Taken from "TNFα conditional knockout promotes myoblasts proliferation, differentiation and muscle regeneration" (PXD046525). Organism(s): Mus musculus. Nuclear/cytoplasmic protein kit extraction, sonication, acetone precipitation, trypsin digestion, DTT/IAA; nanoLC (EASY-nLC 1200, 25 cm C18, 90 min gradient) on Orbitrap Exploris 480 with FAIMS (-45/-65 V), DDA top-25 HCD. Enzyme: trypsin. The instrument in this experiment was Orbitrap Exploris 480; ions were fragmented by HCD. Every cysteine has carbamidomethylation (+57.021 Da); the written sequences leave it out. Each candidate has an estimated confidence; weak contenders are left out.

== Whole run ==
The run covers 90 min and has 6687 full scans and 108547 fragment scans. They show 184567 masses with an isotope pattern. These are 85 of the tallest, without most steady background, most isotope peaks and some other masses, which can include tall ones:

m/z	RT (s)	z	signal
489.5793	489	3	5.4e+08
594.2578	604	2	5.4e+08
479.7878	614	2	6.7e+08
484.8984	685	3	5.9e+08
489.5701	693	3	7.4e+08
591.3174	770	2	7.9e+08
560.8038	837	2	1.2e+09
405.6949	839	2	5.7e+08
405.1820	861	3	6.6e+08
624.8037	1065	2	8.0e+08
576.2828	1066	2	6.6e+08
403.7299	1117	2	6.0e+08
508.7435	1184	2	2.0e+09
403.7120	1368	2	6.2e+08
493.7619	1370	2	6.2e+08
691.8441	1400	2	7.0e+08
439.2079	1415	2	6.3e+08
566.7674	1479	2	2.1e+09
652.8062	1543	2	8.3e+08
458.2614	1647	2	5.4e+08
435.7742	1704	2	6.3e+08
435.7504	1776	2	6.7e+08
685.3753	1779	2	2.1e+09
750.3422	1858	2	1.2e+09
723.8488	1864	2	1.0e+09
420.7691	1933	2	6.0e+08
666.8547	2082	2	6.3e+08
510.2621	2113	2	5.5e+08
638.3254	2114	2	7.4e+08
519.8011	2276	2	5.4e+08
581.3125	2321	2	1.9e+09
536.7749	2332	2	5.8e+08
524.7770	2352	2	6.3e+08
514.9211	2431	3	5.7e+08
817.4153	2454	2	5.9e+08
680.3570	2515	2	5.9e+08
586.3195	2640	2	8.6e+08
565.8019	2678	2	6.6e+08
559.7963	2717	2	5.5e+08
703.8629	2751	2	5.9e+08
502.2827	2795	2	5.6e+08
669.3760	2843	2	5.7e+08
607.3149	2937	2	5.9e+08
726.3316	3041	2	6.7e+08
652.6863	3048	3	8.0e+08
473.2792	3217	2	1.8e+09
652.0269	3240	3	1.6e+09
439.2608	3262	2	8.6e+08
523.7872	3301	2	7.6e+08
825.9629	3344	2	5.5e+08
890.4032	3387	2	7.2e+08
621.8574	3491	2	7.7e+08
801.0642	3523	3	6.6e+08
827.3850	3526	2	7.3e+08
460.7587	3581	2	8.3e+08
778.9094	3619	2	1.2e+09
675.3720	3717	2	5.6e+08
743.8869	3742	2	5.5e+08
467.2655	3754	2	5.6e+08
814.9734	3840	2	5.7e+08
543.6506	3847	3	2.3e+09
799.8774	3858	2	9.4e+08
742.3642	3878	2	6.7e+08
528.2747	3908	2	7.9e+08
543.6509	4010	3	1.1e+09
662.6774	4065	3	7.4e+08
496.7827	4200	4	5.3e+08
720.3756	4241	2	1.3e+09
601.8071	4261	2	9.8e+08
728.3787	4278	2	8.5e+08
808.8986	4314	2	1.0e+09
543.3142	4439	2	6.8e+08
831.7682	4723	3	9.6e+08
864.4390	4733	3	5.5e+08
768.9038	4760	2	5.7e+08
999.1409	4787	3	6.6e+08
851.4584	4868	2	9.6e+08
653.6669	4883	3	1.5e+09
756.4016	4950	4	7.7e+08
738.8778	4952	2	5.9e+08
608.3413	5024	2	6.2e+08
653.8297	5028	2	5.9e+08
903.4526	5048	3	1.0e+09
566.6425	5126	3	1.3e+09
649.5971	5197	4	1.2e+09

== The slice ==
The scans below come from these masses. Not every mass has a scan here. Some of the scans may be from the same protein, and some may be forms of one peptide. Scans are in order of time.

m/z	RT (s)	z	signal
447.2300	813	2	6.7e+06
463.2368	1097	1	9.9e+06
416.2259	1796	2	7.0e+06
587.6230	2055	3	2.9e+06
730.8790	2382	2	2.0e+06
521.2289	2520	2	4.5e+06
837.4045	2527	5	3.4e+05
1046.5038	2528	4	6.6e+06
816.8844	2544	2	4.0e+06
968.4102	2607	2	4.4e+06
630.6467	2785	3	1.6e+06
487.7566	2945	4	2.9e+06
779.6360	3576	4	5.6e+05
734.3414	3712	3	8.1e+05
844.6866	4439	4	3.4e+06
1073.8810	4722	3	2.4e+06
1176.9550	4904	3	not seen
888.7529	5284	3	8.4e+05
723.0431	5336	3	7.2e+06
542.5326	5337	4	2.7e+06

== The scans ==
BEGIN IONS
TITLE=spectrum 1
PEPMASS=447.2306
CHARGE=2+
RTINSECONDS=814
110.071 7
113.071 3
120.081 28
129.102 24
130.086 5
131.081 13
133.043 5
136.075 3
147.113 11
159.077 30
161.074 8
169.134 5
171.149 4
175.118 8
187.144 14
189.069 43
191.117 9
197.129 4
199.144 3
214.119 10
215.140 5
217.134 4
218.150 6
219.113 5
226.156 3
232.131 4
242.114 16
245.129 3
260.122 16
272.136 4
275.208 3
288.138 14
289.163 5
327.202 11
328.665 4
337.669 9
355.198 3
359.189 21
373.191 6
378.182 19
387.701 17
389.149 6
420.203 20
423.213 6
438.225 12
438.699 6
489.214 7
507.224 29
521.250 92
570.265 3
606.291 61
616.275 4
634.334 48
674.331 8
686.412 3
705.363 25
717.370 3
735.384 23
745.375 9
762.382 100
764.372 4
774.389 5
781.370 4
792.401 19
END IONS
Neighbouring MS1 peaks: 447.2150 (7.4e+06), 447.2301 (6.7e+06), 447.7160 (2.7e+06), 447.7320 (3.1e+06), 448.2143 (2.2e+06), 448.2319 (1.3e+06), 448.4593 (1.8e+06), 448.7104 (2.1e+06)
Suggested sequence: TGTLTMNR 99%
Source protein: Plasma membrane calcium-transporting ATPase 1 (Atp2b1, G5E829) (or a close relative)
Fragment assignments:
131.081 → a2
159.077 → b2
175.118 → y1
232.131 → a3
242.114 → b3-18
260.122 → b3
272.136 → y2-17
289.163 → y2
355.198 → b4-18
359.189 → y6-18^2+
387.701 → y7-18^2+
420.203 → y3
438.225 → p-18^2+
521.250 → y4
634.334 → y5
717.370 → y6-18
735.384 → y6
774.389 → y7-18
792.401 → y7
Likely also present: MGVVECAK (2+), giving y1 147.113, b2 189.069, y2 218.150, b3 288.138, y3 378.182, y4 507.224, y5 606.291, y6 705.363, y7 762.382

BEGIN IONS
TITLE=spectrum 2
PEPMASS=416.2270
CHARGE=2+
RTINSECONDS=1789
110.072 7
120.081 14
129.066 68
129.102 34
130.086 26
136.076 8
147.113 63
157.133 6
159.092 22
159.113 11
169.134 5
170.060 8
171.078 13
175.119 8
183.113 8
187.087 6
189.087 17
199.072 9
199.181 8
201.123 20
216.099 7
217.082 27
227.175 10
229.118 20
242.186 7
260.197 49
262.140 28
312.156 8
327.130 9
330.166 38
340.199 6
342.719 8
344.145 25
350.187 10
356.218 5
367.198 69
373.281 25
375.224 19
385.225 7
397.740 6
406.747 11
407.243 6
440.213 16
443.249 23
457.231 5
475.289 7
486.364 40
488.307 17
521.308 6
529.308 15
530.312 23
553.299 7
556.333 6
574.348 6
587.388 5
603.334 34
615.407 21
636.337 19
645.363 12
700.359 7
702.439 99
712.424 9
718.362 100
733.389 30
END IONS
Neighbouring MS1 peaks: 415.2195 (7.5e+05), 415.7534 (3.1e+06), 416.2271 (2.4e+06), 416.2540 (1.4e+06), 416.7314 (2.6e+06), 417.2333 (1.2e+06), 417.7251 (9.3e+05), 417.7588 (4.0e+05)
Suggested sequence: IDDILDK 80%; IDDLIDK 15%
Source protein: Synapse-associated protein 1 (Syap1, Q9D5V6) (or a close relative)
Fragment assignments (top candidate):
129.102 → y1-18
130.086 → y1-17
147.113 → y1
201.123 → a2
229.118 → b2
262.140 → y2
344.145 → b3
375.224 → y3
457.231 → b4
488.307 → y4
603.334 → y5
718.362 → y6
Likely also present: VPDVQFK (2+), giving b3 312.156, y4 521.308, y5 636.337, y6 733.389

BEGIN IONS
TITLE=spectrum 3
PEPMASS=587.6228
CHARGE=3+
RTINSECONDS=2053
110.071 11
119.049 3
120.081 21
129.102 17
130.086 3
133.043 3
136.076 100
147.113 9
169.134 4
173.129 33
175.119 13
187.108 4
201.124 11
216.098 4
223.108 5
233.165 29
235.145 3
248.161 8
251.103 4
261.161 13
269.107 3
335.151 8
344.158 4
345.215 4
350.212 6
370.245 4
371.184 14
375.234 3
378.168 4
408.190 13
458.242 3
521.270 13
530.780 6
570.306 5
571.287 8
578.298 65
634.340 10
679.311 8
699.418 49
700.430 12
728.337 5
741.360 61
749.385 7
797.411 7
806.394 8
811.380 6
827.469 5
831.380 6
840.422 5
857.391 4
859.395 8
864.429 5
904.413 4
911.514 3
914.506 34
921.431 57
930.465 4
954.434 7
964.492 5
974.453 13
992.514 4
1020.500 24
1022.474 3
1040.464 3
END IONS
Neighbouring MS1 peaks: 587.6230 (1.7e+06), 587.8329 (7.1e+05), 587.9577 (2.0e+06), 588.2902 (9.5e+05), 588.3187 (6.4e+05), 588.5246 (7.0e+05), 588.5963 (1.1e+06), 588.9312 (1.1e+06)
Suggested sequence: KIQESYGDVYGICTK 99%
Source protein: Plasma membrane calcium-transporting ATPase 1 (Atp2b1, G5E829)
Fragment assignments:
129.102 → y1-18
130.086 → y1-17
133.043 → immonium C(cam)
136.076 → immonium Y
147.113 → y1
223.108 → internal-SY-28
248.161 → y2
251.103 → internal-SY
370.245 → b3
371.184 → y6^2+
378.168 → internal-DVY
408.190 → y3
521.270 → y4
578.298 → y5
741.360 → y6
749.385 → b6
806.394 → b7
840.422 → y7
904.413 → b8-17
921.431 → b8
1020.500 → b9
Likely also present: FLSQPQVVTR (2+), giving y1 175.119, b2 261.161, y3 375.234, y6 699.418, y7 827.469, y8 914.506

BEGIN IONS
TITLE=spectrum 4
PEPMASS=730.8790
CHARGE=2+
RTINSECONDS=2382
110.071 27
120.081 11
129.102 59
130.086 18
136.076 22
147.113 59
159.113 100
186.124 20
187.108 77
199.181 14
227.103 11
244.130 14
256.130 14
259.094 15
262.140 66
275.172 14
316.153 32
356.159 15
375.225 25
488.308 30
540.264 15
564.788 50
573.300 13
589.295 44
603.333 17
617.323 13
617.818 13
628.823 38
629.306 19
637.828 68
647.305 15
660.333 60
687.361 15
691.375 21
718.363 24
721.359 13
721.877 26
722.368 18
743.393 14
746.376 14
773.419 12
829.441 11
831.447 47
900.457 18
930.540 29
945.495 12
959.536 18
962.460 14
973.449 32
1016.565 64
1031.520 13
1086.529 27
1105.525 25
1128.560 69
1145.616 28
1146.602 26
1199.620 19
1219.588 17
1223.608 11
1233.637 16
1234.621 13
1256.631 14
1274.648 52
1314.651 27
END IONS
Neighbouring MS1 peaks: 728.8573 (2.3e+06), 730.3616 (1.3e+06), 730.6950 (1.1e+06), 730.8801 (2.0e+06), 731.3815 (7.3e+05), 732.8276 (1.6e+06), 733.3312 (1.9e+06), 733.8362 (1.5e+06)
Suggested sequence: SVEEGKIDDILDK 99%
Source protein: Synapse-associated protein 1 (Syap1, Q9D5V6)
Fragment assignments:
129.102 → y1-18
130.086 → y1-17
147.113 → y1
159.113 → a2
186.124 → internal-GK
187.108 → b2
244.130 → y2-18
259.094 → internal-EE
262.140 → y2
316.153 → b3
375.225 → y3
488.308 → y4
564.788 → y10-17^2+
573.300 → y10^2+
603.333 → y5
628.823 → y11-18^2+
637.828 → y11^2+
687.361 → y12^2+
718.363 → y6
721.877 → p-18^2+
722.368 → p-17^2+
743.393 → b7
831.447 → y7
959.536 → y8
973.449 → b9
1016.565 → y9
1086.529 → b10
1145.616 → y10
1199.620 → b11
1256.631 → y11-18
1274.648 → y11
1314.651 → b12

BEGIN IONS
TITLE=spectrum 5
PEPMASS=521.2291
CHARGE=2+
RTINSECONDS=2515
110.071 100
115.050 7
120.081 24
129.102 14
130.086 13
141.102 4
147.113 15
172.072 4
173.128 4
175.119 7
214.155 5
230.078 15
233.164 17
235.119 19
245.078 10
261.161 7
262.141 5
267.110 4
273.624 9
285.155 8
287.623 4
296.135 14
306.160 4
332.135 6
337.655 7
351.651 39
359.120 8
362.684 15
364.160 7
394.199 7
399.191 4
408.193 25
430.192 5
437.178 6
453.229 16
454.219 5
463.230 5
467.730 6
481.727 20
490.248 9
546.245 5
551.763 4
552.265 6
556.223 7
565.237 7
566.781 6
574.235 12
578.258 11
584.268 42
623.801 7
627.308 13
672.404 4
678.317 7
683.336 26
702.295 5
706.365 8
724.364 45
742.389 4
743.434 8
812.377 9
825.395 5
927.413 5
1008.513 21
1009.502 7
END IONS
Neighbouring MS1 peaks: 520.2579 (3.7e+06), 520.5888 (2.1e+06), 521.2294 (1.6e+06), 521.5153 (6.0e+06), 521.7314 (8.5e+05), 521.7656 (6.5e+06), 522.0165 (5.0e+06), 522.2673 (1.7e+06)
Suggested sequence: GGDEVMFMR 99%
Source protein: Translocation protein SEC63 homolog (Sec63, Q8VHE0)
Fragment assignments:
115.050 → b2
120.081 → immonium F
175.119 → y1
230.078 → b3
306.160 → y2
359.120 → b4
453.229 → y3
584.268 → y4
683.336 → y5
812.377 → y6
927.413 → y7
Likely also present: HPDSHQLFIGNLPHEVDK (4+), giving y1 147.113, b2 235.119, y2 262.141, b4 437.178, y4 490.248, b5 574.235, y5 627.308, b6 702.295, y6 724.364, y9 1008.513

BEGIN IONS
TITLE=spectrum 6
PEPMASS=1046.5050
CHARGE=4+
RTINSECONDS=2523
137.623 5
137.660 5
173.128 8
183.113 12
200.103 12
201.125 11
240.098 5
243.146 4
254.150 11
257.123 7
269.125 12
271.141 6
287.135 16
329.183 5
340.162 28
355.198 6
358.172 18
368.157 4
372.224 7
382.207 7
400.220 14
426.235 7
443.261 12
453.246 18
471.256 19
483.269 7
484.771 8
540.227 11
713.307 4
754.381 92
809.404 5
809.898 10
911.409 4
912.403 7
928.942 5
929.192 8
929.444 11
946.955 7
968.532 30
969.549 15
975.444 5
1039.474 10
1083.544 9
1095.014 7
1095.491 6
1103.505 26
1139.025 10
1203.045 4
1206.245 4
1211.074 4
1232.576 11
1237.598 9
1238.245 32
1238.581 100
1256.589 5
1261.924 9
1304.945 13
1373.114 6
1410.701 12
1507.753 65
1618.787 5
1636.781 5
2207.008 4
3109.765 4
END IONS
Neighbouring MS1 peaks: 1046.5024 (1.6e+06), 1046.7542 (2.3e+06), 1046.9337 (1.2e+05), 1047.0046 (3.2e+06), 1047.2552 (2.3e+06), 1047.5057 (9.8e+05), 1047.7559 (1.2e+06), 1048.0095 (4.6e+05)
Suggested sequence: LSAGAAPSEESPERPVEPTEEQQQQPPTEDPQFLHQAK 90%
Source protein: Synapse-associated protein 1 (Syap1, Q9D5V6)
Fragment assignments:
173.128 → a2
183.113 → b2-18
200.103 → internal-QA
201.125 → b2
254.150 → b3-18
257.123 → internal-QQ
271.141 → internal-AGAA
287.135 → internal-SAGA
329.183 → b4
372.224 → a5
382.207 → b5-18
400.220 → b5
443.261 → a6
453.246 → b6-18
471.256 → b6
483.269 → y4
484.771 → y8^2+
540.227 → internal-PPTED
713.307 → internal-PTEEQQ
754.381 → y13^2+
809.404 → y14-18^2+
809.898 → y14-17^2+
968.532 → y8
1083.544 → y9
1238.245 → y32^3+
1238.581 → y21^2+
1261.924 → y33^3+
1410.701 → y12
1507.753 → y13
1618.787 → y14-17

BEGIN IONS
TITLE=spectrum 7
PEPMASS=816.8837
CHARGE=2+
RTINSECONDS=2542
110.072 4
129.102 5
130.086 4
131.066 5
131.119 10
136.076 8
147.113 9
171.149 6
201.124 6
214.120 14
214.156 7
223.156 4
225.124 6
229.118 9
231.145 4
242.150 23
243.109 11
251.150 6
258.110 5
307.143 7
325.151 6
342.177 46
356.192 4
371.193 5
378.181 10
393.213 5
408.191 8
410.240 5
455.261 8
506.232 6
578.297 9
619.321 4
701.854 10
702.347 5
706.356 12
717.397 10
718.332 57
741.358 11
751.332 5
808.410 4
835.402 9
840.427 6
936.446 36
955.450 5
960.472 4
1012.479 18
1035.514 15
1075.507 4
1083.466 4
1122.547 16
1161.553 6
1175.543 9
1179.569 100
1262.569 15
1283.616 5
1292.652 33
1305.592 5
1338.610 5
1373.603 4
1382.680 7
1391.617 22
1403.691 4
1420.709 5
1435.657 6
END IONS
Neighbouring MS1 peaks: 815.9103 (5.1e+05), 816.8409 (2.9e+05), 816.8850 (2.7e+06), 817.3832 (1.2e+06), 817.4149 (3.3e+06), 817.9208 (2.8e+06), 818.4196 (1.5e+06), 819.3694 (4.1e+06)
Against scan 3, the neutral mass is about 128.09 Da lighter. Shared peaks include scan 3's y1, y3, y5, y6 and y7. Shifted by that mass: scan 3's b3 to 242.150 (b2 here).
Suggested sequence: IQESYGDVYGICTK 98%
Source protein: Plasma membrane calcium-transporting ATPase 1 (Atp2b1, G5E829)
Fragment assignments:
129.102 → y1-18
130.086 → y1-17
136.076 → immonium Y
147.113 → y1
214.156 → a2
225.124 → b2-17
242.150 → b2
371.193 → b3
408.191 → y3
578.297 → y5
741.358 → y6
751.332 → y13-18^2+
840.427 → y7
955.450 → y8
1012.479 → y9
1175.543 → y10
1262.569 → y11
1373.603 → y12-18
1391.617 → y12
Likely also present: VNQIGSVTESLQACK (2+), giving b2 214.120, y2 307.143, b3 342.177, y3 378.181, b4 455.261, y5 619.321, y6 706.356, y7 835.402, y8 936.446, y9 1035.514, y10 1122.547, y11 1179.569, y12 1292.652, y13 1420.709

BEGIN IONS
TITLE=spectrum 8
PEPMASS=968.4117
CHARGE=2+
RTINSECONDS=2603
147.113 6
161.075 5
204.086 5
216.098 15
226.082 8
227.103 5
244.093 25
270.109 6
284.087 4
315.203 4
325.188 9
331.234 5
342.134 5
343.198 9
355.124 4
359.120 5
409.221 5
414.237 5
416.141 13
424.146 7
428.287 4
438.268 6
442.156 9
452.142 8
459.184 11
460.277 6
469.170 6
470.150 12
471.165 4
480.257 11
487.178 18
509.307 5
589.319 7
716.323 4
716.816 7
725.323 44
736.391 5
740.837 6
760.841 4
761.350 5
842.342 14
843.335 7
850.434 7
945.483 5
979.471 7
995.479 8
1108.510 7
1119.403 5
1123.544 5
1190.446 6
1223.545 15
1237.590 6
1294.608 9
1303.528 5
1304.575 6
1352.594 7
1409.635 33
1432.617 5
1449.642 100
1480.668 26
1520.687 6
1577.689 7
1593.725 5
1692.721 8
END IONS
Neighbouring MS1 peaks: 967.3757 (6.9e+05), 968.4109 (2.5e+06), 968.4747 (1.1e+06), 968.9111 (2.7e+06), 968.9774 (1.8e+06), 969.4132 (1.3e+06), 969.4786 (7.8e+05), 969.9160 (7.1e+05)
Suggested sequence: NEN[+0.9840]GAPEDEENFEEAIK 99%
Source protein: NEDD8-activating enzyme E1 regulatory subunit (Nae1, Q8VBW6)
Fragment assignments:
147.113 → y1
216.098 → a2
226.082 → b2-18
227.103 → internal-PE
244.093 → b2
331.234 → y3
359.120 → b3
416.141 → b4
459.184 → a5
460.277 → y4
469.170 → b5-18
470.150 → b5-17
487.178 → b5
589.319 → y5
716.323 → y12-18^2+
716.816 → y12-17^2+
725.323 → y12^2+
736.391 → y6
760.841 → y13^2+
850.434 → y7
979.471 → y8
1108.510 → y9
1223.545 → y10
1352.594 → y11
1432.617 → y12-17
1449.642 → y12
1520.687 → y13
1577.689 → y14
1692.721 → y15

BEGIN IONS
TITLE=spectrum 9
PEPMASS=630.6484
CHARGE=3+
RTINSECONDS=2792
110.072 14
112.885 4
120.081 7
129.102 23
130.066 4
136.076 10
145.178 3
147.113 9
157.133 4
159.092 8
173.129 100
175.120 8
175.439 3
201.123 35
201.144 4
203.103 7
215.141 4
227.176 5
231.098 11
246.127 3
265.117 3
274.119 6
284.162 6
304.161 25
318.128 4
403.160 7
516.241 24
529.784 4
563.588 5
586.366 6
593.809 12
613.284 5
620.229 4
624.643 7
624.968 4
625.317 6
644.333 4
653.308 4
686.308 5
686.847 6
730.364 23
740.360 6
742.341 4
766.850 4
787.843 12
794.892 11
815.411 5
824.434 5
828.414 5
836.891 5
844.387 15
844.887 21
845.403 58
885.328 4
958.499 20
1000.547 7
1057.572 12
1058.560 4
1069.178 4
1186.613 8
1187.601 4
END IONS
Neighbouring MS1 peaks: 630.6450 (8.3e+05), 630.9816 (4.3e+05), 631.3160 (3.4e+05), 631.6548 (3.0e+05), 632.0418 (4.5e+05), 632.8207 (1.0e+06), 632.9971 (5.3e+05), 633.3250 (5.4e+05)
Suggested sequence: SLTESWEVINSKPDER 99%
Source protein: Reticulophagy regulator 1 (Retreg1, Q8VE91)
Fragment assignments:
159.092 → immonium W
173.129 → a2
175.120 → y1
201.123 → b2
203.103 → internal-TE-28
215.141 → internal-LT
231.098 → internal-TE
274.119 → internal-SW
284.162 → b3-18
304.161 → y2
318.128 → internal-TES
403.160 → internal-ESW
516.241 → y4
593.809 → y10^2+
624.643 → p-18^3+
624.968 → p-17^3+
644.333 → y5
686.308 → b6-18
686.847 → y11^2+
730.364 → y12^2+
794.892 → y13^2+
836.891 → y14-17^2+
845.403 → y7
958.499 → y8
1057.572 → y9
1186.613 → y10

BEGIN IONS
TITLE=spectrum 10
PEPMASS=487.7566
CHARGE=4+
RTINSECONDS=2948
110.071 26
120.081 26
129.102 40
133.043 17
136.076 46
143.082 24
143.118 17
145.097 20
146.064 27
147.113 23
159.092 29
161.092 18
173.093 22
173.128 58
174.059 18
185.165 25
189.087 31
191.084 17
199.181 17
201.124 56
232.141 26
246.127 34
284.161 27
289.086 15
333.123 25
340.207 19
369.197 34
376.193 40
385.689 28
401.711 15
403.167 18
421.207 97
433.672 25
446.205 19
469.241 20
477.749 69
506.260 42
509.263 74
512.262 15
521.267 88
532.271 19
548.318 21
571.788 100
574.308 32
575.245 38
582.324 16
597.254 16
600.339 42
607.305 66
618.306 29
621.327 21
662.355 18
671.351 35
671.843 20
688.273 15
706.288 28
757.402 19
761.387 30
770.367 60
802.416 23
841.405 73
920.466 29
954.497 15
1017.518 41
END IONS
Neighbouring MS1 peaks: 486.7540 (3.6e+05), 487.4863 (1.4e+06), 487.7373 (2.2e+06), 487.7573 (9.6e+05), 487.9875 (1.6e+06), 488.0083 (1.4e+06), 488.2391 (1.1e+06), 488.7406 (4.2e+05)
Suggested sequence: KEQTLISMPYHVCTLK 99%
Source protein: Translocation protein SEC63 homolog (Sec63, Q8VHE0)
Fragment assignments:
110.071 → immonium H
129.102 → y1-18
133.043 → immonium C(cam)
136.076 → immonium Y
147.113 → y1
469.241 → b4-18
506.260 → b9-17^2+
509.263 → y8^2+
582.324 → b5-18
600.339 → b5
607.305 → y15^3+
757.402 → y6
920.466 → y7
1017.518 → y8
Likely also present: ATCIEMVTSLAYTHHGR (4+), giving b2 173.093, y2 232.141, b3 333.123, y3 369.197, b4 446.205, b6 706.288, y6 770.367, y7 841.405

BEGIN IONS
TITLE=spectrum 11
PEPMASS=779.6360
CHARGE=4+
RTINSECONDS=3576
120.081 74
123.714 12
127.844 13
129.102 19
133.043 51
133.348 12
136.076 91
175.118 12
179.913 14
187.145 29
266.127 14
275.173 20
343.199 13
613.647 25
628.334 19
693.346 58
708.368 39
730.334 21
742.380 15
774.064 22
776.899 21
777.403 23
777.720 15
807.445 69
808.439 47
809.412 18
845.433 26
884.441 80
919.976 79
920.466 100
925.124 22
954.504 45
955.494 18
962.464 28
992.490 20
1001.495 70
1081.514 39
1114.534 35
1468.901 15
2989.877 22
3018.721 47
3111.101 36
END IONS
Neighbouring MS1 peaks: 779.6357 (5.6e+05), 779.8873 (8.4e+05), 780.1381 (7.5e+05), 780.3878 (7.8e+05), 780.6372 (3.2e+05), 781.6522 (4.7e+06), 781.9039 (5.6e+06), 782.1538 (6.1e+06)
Suggested sequence: TIQHVEVFCYASQDLHKDVEEAGALQK 90%
Source protein: Rab proteins geranylgeranyltransferase component A 1 (Chm, Q9QXG2)
Fragment assignments:
120.081 → immonium F
129.102 → y1-18
133.043 → immonium C(cam)
136.076 → immonium Y
187.145 → a2
266.127 → internal-QH
275.173 → y2
343.199 → b3
613.647 → y17^3+
708.368 → b6
776.899 → y14^2+
777.403 → y14^2+ iso1
807.445 → b7
845.433 → y8
884.441 → y16^2+
919.976 → y17^2+
925.124 → y24^3+
954.504 → b8
992.490 → y18-18^2+
1001.495 → y18^2+
1081.514 → y19^2+
1114.534 → b9

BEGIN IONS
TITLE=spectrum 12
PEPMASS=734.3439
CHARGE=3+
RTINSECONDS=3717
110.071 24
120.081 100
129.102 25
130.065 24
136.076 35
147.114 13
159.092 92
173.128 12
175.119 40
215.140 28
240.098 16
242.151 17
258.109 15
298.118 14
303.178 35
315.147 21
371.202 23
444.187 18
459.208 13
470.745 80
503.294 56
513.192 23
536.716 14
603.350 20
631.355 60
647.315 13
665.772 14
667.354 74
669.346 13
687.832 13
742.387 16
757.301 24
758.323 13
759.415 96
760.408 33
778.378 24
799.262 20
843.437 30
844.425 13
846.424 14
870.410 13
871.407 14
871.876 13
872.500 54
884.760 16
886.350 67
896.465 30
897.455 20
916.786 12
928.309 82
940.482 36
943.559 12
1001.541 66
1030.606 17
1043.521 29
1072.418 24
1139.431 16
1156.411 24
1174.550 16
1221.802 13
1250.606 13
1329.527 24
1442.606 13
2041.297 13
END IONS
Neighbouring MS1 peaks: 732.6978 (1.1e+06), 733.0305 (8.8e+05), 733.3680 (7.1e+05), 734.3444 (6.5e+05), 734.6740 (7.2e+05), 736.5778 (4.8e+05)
Suggested sequence: [-17.0265]-QSKDDEAEWQELQQSIQR 99%
Source protein: Translocation protein SEC63 homolog (Sec63, Q8VHE0)
Fragment assignments:
159.092 → immonium W
175.119 → y1
303.178 → y2
371.202 → y6-18^2+
444.187 → internal-EWQ
503.294 → y4
536.716 → b9^2+
631.355 → y5
742.387 → y6-17
757.301 → b7
759.415 → y6
871.407 → y14-18^2+
872.500 → y7
886.350 → b8
1001.541 → y8
1072.418 → b9
1329.527 → b11
1442.606 → b12

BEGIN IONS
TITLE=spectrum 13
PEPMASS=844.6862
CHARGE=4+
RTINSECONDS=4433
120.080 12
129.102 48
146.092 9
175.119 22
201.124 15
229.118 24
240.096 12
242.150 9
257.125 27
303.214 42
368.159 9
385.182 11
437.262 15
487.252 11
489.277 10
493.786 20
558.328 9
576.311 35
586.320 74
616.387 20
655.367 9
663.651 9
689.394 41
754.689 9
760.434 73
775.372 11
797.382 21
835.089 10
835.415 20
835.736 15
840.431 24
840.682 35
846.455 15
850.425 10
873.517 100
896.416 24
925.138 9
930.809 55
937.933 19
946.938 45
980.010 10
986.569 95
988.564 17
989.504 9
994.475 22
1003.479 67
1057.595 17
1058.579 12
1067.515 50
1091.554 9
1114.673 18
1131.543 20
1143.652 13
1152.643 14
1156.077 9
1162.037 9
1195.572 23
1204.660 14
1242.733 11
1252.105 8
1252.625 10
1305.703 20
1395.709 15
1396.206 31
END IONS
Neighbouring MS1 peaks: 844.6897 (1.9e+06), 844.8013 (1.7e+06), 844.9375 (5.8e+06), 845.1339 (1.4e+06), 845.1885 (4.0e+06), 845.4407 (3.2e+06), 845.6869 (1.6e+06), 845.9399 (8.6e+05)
Suggested sequence: KSEAAVPPWVESHDEETIQQQILALSADKR 99%
Source protein: Synapse-associated protein 1 (Syap1, Q9D5V6)
Fragment assignments:
175.119 → y1
201.124 → internal-LS
229.118 → internal-VE
242.150 → internal-IQ
257.125 → internal-QQ
303.214 → y2
385.182 → internal-QQQ
437.262 → y8^2+
487.252 → b5
489.277 → y4
558.328 → a6
576.311 → y5
586.320 → b6
689.394 → y6
754.689 → b20^3+
760.434 → y7
797.382 → b21^3+
840.431 → p-17^4+
840.682 → p-17^4+ iso1
873.517 → y8
896.416 → b16^2+
930.809 → y24^3+
937.933 → b17-18^2+
946.938 → b17^2+
994.475 → b18-18^2+
1003.479 → b18^2+
1067.515 → b19^2+
1091.554 → y19^2+
1131.543 → b20^2+
1156.077 → y20^2+
1195.572 → b21^2+
1242.733 → y11
1252.105 → b22^2+
1395.709 → y24^2+
1396.206 → y24^2+ iso1

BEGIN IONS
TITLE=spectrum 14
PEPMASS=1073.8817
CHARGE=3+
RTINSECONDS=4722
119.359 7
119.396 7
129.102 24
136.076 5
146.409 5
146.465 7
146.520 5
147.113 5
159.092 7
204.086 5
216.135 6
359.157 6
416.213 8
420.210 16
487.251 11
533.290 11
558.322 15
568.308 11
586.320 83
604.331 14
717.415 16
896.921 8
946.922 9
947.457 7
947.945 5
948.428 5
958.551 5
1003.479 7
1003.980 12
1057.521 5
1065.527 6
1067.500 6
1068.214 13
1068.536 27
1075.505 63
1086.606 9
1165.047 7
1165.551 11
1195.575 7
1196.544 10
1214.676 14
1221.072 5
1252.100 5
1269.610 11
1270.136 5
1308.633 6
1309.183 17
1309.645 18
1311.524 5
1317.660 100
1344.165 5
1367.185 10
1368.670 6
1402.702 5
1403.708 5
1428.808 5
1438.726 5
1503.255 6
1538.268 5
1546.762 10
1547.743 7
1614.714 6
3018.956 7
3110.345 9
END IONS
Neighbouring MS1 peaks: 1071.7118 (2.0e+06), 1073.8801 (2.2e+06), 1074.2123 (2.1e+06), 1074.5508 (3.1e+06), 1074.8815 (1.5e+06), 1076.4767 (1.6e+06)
Relative to scan 13, the neutral mass is about 156.09 Da lighter. Recurring here: scan 13's b5, b6, b17^2+, b18^2+, b19^2+, b21^2+ and b22^2+. Shifted by that mass, divided by the ion's charge: scan 13's y5 to 420.210 (y4 here), y6 to 533.290 (y5 here), y7 to 604.331 (y6 here), y8 to 717.415 (y7 here), y24^2+ to 1317.660 (y23^2+ here).
Suggested sequence: KSEAAVPPWVESHDEETIQQQILALSADK 99%
Source protein: Synapse-associated protein 1 (Syap1, Q9D5V6)
Fragment assignments:
129.102 → y1-18
147.113 → y1
159.092 → immonium W
216.135 → b2
359.157 → internal-SEAA
416.213 → b4
420.210 → y4
487.251 → b5
533.290 → y5
558.322 → a6
568.308 → b6-18
586.320 → b6
604.331 → y6
717.415 → y7
946.922 → b17^2+
958.551 → y9
1003.479 → b18^2+
1003.980 → b18^2+ iso1
1067.500 → b19^2+
1068.214 → p-17^3+
1086.606 → y10
1195.575 → b21^2+
1214.676 → y11
1252.100 → b22^2+
1308.633 → b23^2+
1317.660 → y23^2+
1344.165 → b24^2+
1367.185 → y24^2+
1402.702 → y25^2+
1428.808 → y13

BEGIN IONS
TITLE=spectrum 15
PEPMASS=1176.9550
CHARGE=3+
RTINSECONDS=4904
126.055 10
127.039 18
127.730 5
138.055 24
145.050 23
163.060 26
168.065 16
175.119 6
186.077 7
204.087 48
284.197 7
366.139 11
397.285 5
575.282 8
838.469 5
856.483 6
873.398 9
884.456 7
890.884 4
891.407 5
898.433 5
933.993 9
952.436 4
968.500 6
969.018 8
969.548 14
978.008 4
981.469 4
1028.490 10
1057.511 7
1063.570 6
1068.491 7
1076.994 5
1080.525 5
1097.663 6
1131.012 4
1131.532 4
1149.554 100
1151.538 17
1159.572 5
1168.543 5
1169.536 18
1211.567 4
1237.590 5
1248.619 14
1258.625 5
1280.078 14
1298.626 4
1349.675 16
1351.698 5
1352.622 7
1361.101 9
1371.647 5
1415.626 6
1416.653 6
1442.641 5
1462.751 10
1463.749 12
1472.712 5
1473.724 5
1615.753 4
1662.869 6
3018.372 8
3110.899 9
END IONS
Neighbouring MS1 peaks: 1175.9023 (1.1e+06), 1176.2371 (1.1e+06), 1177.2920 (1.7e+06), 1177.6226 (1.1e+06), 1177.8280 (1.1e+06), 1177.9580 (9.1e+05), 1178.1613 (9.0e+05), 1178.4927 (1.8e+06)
Suggested sequence: AVLITDGSVLKPDSDQQVSILTVPAEESGSFAVR 90%
Source protein: Rab proteins geranylgeranyltransferase component A 1 (Chm, Q9QXG2)
Fragment assignments:
175.119 → y1
284.197 → b3
397.285 → b4
575.282 → y11^2+
838.469 → b9-18
856.483 → b9
884.456 → b17^2+
933.993 → b18^2+
968.500 → b19-18^2+
969.548 → b10
981.469 → y9
1097.663 → b11
1131.532 → y11-18
1149.554 → y11
1159.572 → y22-17^2+
1248.619 → y12
1349.675 → y13
1462.751 → y14
1463.749 → y14 iso1
1662.869 → y16

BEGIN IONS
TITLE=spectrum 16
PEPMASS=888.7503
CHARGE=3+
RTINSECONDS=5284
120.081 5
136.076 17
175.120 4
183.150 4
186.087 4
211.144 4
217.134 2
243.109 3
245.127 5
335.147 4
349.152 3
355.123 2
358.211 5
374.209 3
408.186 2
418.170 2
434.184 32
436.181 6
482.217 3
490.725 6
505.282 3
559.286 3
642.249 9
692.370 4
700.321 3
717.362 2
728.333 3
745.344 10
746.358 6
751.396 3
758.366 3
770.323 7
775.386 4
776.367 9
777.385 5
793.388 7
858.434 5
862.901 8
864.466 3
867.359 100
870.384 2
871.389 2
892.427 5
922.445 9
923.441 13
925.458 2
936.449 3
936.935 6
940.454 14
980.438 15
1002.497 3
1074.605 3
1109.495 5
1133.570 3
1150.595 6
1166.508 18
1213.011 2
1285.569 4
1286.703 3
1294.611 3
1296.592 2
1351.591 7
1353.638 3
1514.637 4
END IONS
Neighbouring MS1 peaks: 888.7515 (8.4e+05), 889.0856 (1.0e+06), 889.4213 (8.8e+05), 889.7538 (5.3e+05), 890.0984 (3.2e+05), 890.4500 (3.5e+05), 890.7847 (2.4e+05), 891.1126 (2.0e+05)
Suggested sequence: YGNTPFLFPLYGQGELPQCFCR 99%
Source protein: Rab proteins geranylgeranyltransferase component A 1 (Chm, Q9QXG2)
Fragment assignments:
120.081 → immonium F
136.076 → immonium Y
175.120 → y1
183.150 → internal-PL-28
186.087 → internal-GQ
211.144 → internal-PL
217.134 → internal-PF-28
243.109 → internal-GQG
245.127 → internal-PF
335.147 → y2
349.152 → internal-YGQ
358.211 → internal-PFL
374.209 → internal-PLY
408.186 → a4
418.170 → b4-18
434.184 → y6^2+
436.181 → b4
482.217 → y3
490.725 → y7^2+
505.282 → internal-PFLF
559.286 → internal-PLYGQ
642.249 → y4
775.386 → b7-18
776.367 → b7-17
793.388 → b7
862.901 → y14^2+
867.359 → y6
922.445 → b8-18
923.441 → b8-17
940.454 → b8
980.438 → y7
1109.495 → y8
1133.570 → b10-17
1150.595 → b10
1166.508 → y9
1351.591 → y11
1353.638 → b12-17
1514.637 → y12

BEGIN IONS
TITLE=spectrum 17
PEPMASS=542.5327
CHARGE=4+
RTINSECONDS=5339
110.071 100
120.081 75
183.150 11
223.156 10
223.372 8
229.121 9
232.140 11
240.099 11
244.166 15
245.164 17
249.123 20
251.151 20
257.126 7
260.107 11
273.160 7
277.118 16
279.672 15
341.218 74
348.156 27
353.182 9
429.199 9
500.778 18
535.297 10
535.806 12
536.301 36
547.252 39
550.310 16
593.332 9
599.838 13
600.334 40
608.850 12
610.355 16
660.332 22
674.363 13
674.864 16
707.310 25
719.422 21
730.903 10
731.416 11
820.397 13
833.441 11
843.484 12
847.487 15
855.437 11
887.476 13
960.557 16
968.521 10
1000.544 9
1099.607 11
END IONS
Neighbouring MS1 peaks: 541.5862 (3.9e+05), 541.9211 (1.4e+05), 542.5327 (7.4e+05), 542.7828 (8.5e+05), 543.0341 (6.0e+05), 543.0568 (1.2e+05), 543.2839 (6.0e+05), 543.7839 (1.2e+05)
Suggested sequence: FEAMLDLMQQLQALGHPPK 99%
Source protein: Peroxisomal biogenesis factor 19 (Pex19, Q8VCI5)
Fragment assignments:
110.071 → immonium H
120.081 → immonium F
244.166 → y2
249.123 → a2
257.126 → internal-QQ
260.107 → internal-MQ
277.118 → b2
341.218 → y3
348.156 → b3
535.297 → y5
536.301 → y10-17^2+
600.334 → y11-17^2+
608.850 → y11^2+
674.363 → y12^2+
674.864 → y12^2+ iso1
707.310 → b6
719.422 → y7
730.903 → y13^2+
820.397 → b7
847.487 → y8
960.557 → y9

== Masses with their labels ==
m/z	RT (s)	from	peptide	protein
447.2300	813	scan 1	TGTLTMNR	Atp2b1 (or a close relative)
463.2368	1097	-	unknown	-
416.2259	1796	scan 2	IDDILDK (I or L uncertain)	Syap1 (or a close relative)
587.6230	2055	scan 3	KIQESYGDVYGICTK	Atp2b1
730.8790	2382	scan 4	SVEEGKIDDILDK	Syap1
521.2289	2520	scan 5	GGDEVMFMR	Sec63
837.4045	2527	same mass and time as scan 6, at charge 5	LSAGAAPSEESPERPVEPTEEQQQQPPTEDPQFLHQAK	Syap1
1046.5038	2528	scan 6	LSAGAAPSEESPERPVEPTEEQQQQPPTEDPQFLHQAK	Syap1
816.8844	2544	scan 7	IQESYGDVYGICTK	Atp2b1
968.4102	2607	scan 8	NEN[+0.9840]GAPEDEENFEEAIK	Nae1
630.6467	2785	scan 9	SLTESWEVINSKPDER	Retreg1
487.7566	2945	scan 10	KEQTLISMPYHVCTLK	Sec63
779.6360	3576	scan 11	TIQHVEVFCYASQDLHKDVEEAGALQK	Chm
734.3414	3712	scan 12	[-17.0265]-QSKDDEAEWQELQQSIQR	Sec63
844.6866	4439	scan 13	KSEAAVPPWVESHDEETIQQQILALSADKR	Syap1
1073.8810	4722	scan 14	KSEAAVPPWVESHDEETIQQQILALSADK	Syap1
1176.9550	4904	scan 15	AVLITDGSVLKPDSDQQVSILTVPAEESGSFAVR	Chm
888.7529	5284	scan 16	YGNTPFLFPLYGQGELPQCFCR	Chm
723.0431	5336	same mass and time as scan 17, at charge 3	FEAMLDLMQQLQALGHPPK	Pex19
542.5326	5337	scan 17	FEAMLDLMQQLQALGHPPK	Pex19

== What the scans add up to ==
- Scans 1, 3 and 7: 3 peptides of Plasma membrane calcium-transporting ATPase 1 (Atp2b1, G5E829). These scans cover residues 48-62 and 477-484 of its 1220 residues. 1 of the peptides could also come from a close relative.
- Scans 2, 4, 6, 13 and 14: 5 peptides of Synapse-associated protein 1 (Syap1, Q9D5V6). These scans cover residues 32-69, 100-112 and 133-162 of its 365 residues. 1 of the peptides could also come from a close relative.
- Scans 5, 10 and 12: 3 peptides of Translocation protein SEC63 homolog (Sec63, Q8VHE0). These scans cover residues 136-144, 605-622 and 659-674 of its 760 residues.
- Scans 11, 15 and 16: 3 peptides of Rab proteins geranylgeranyltransferase component A 1 (Chm, Q9QXG2). These scans cover residues 94-120, 380-401 and 467-500 of its 665 residues.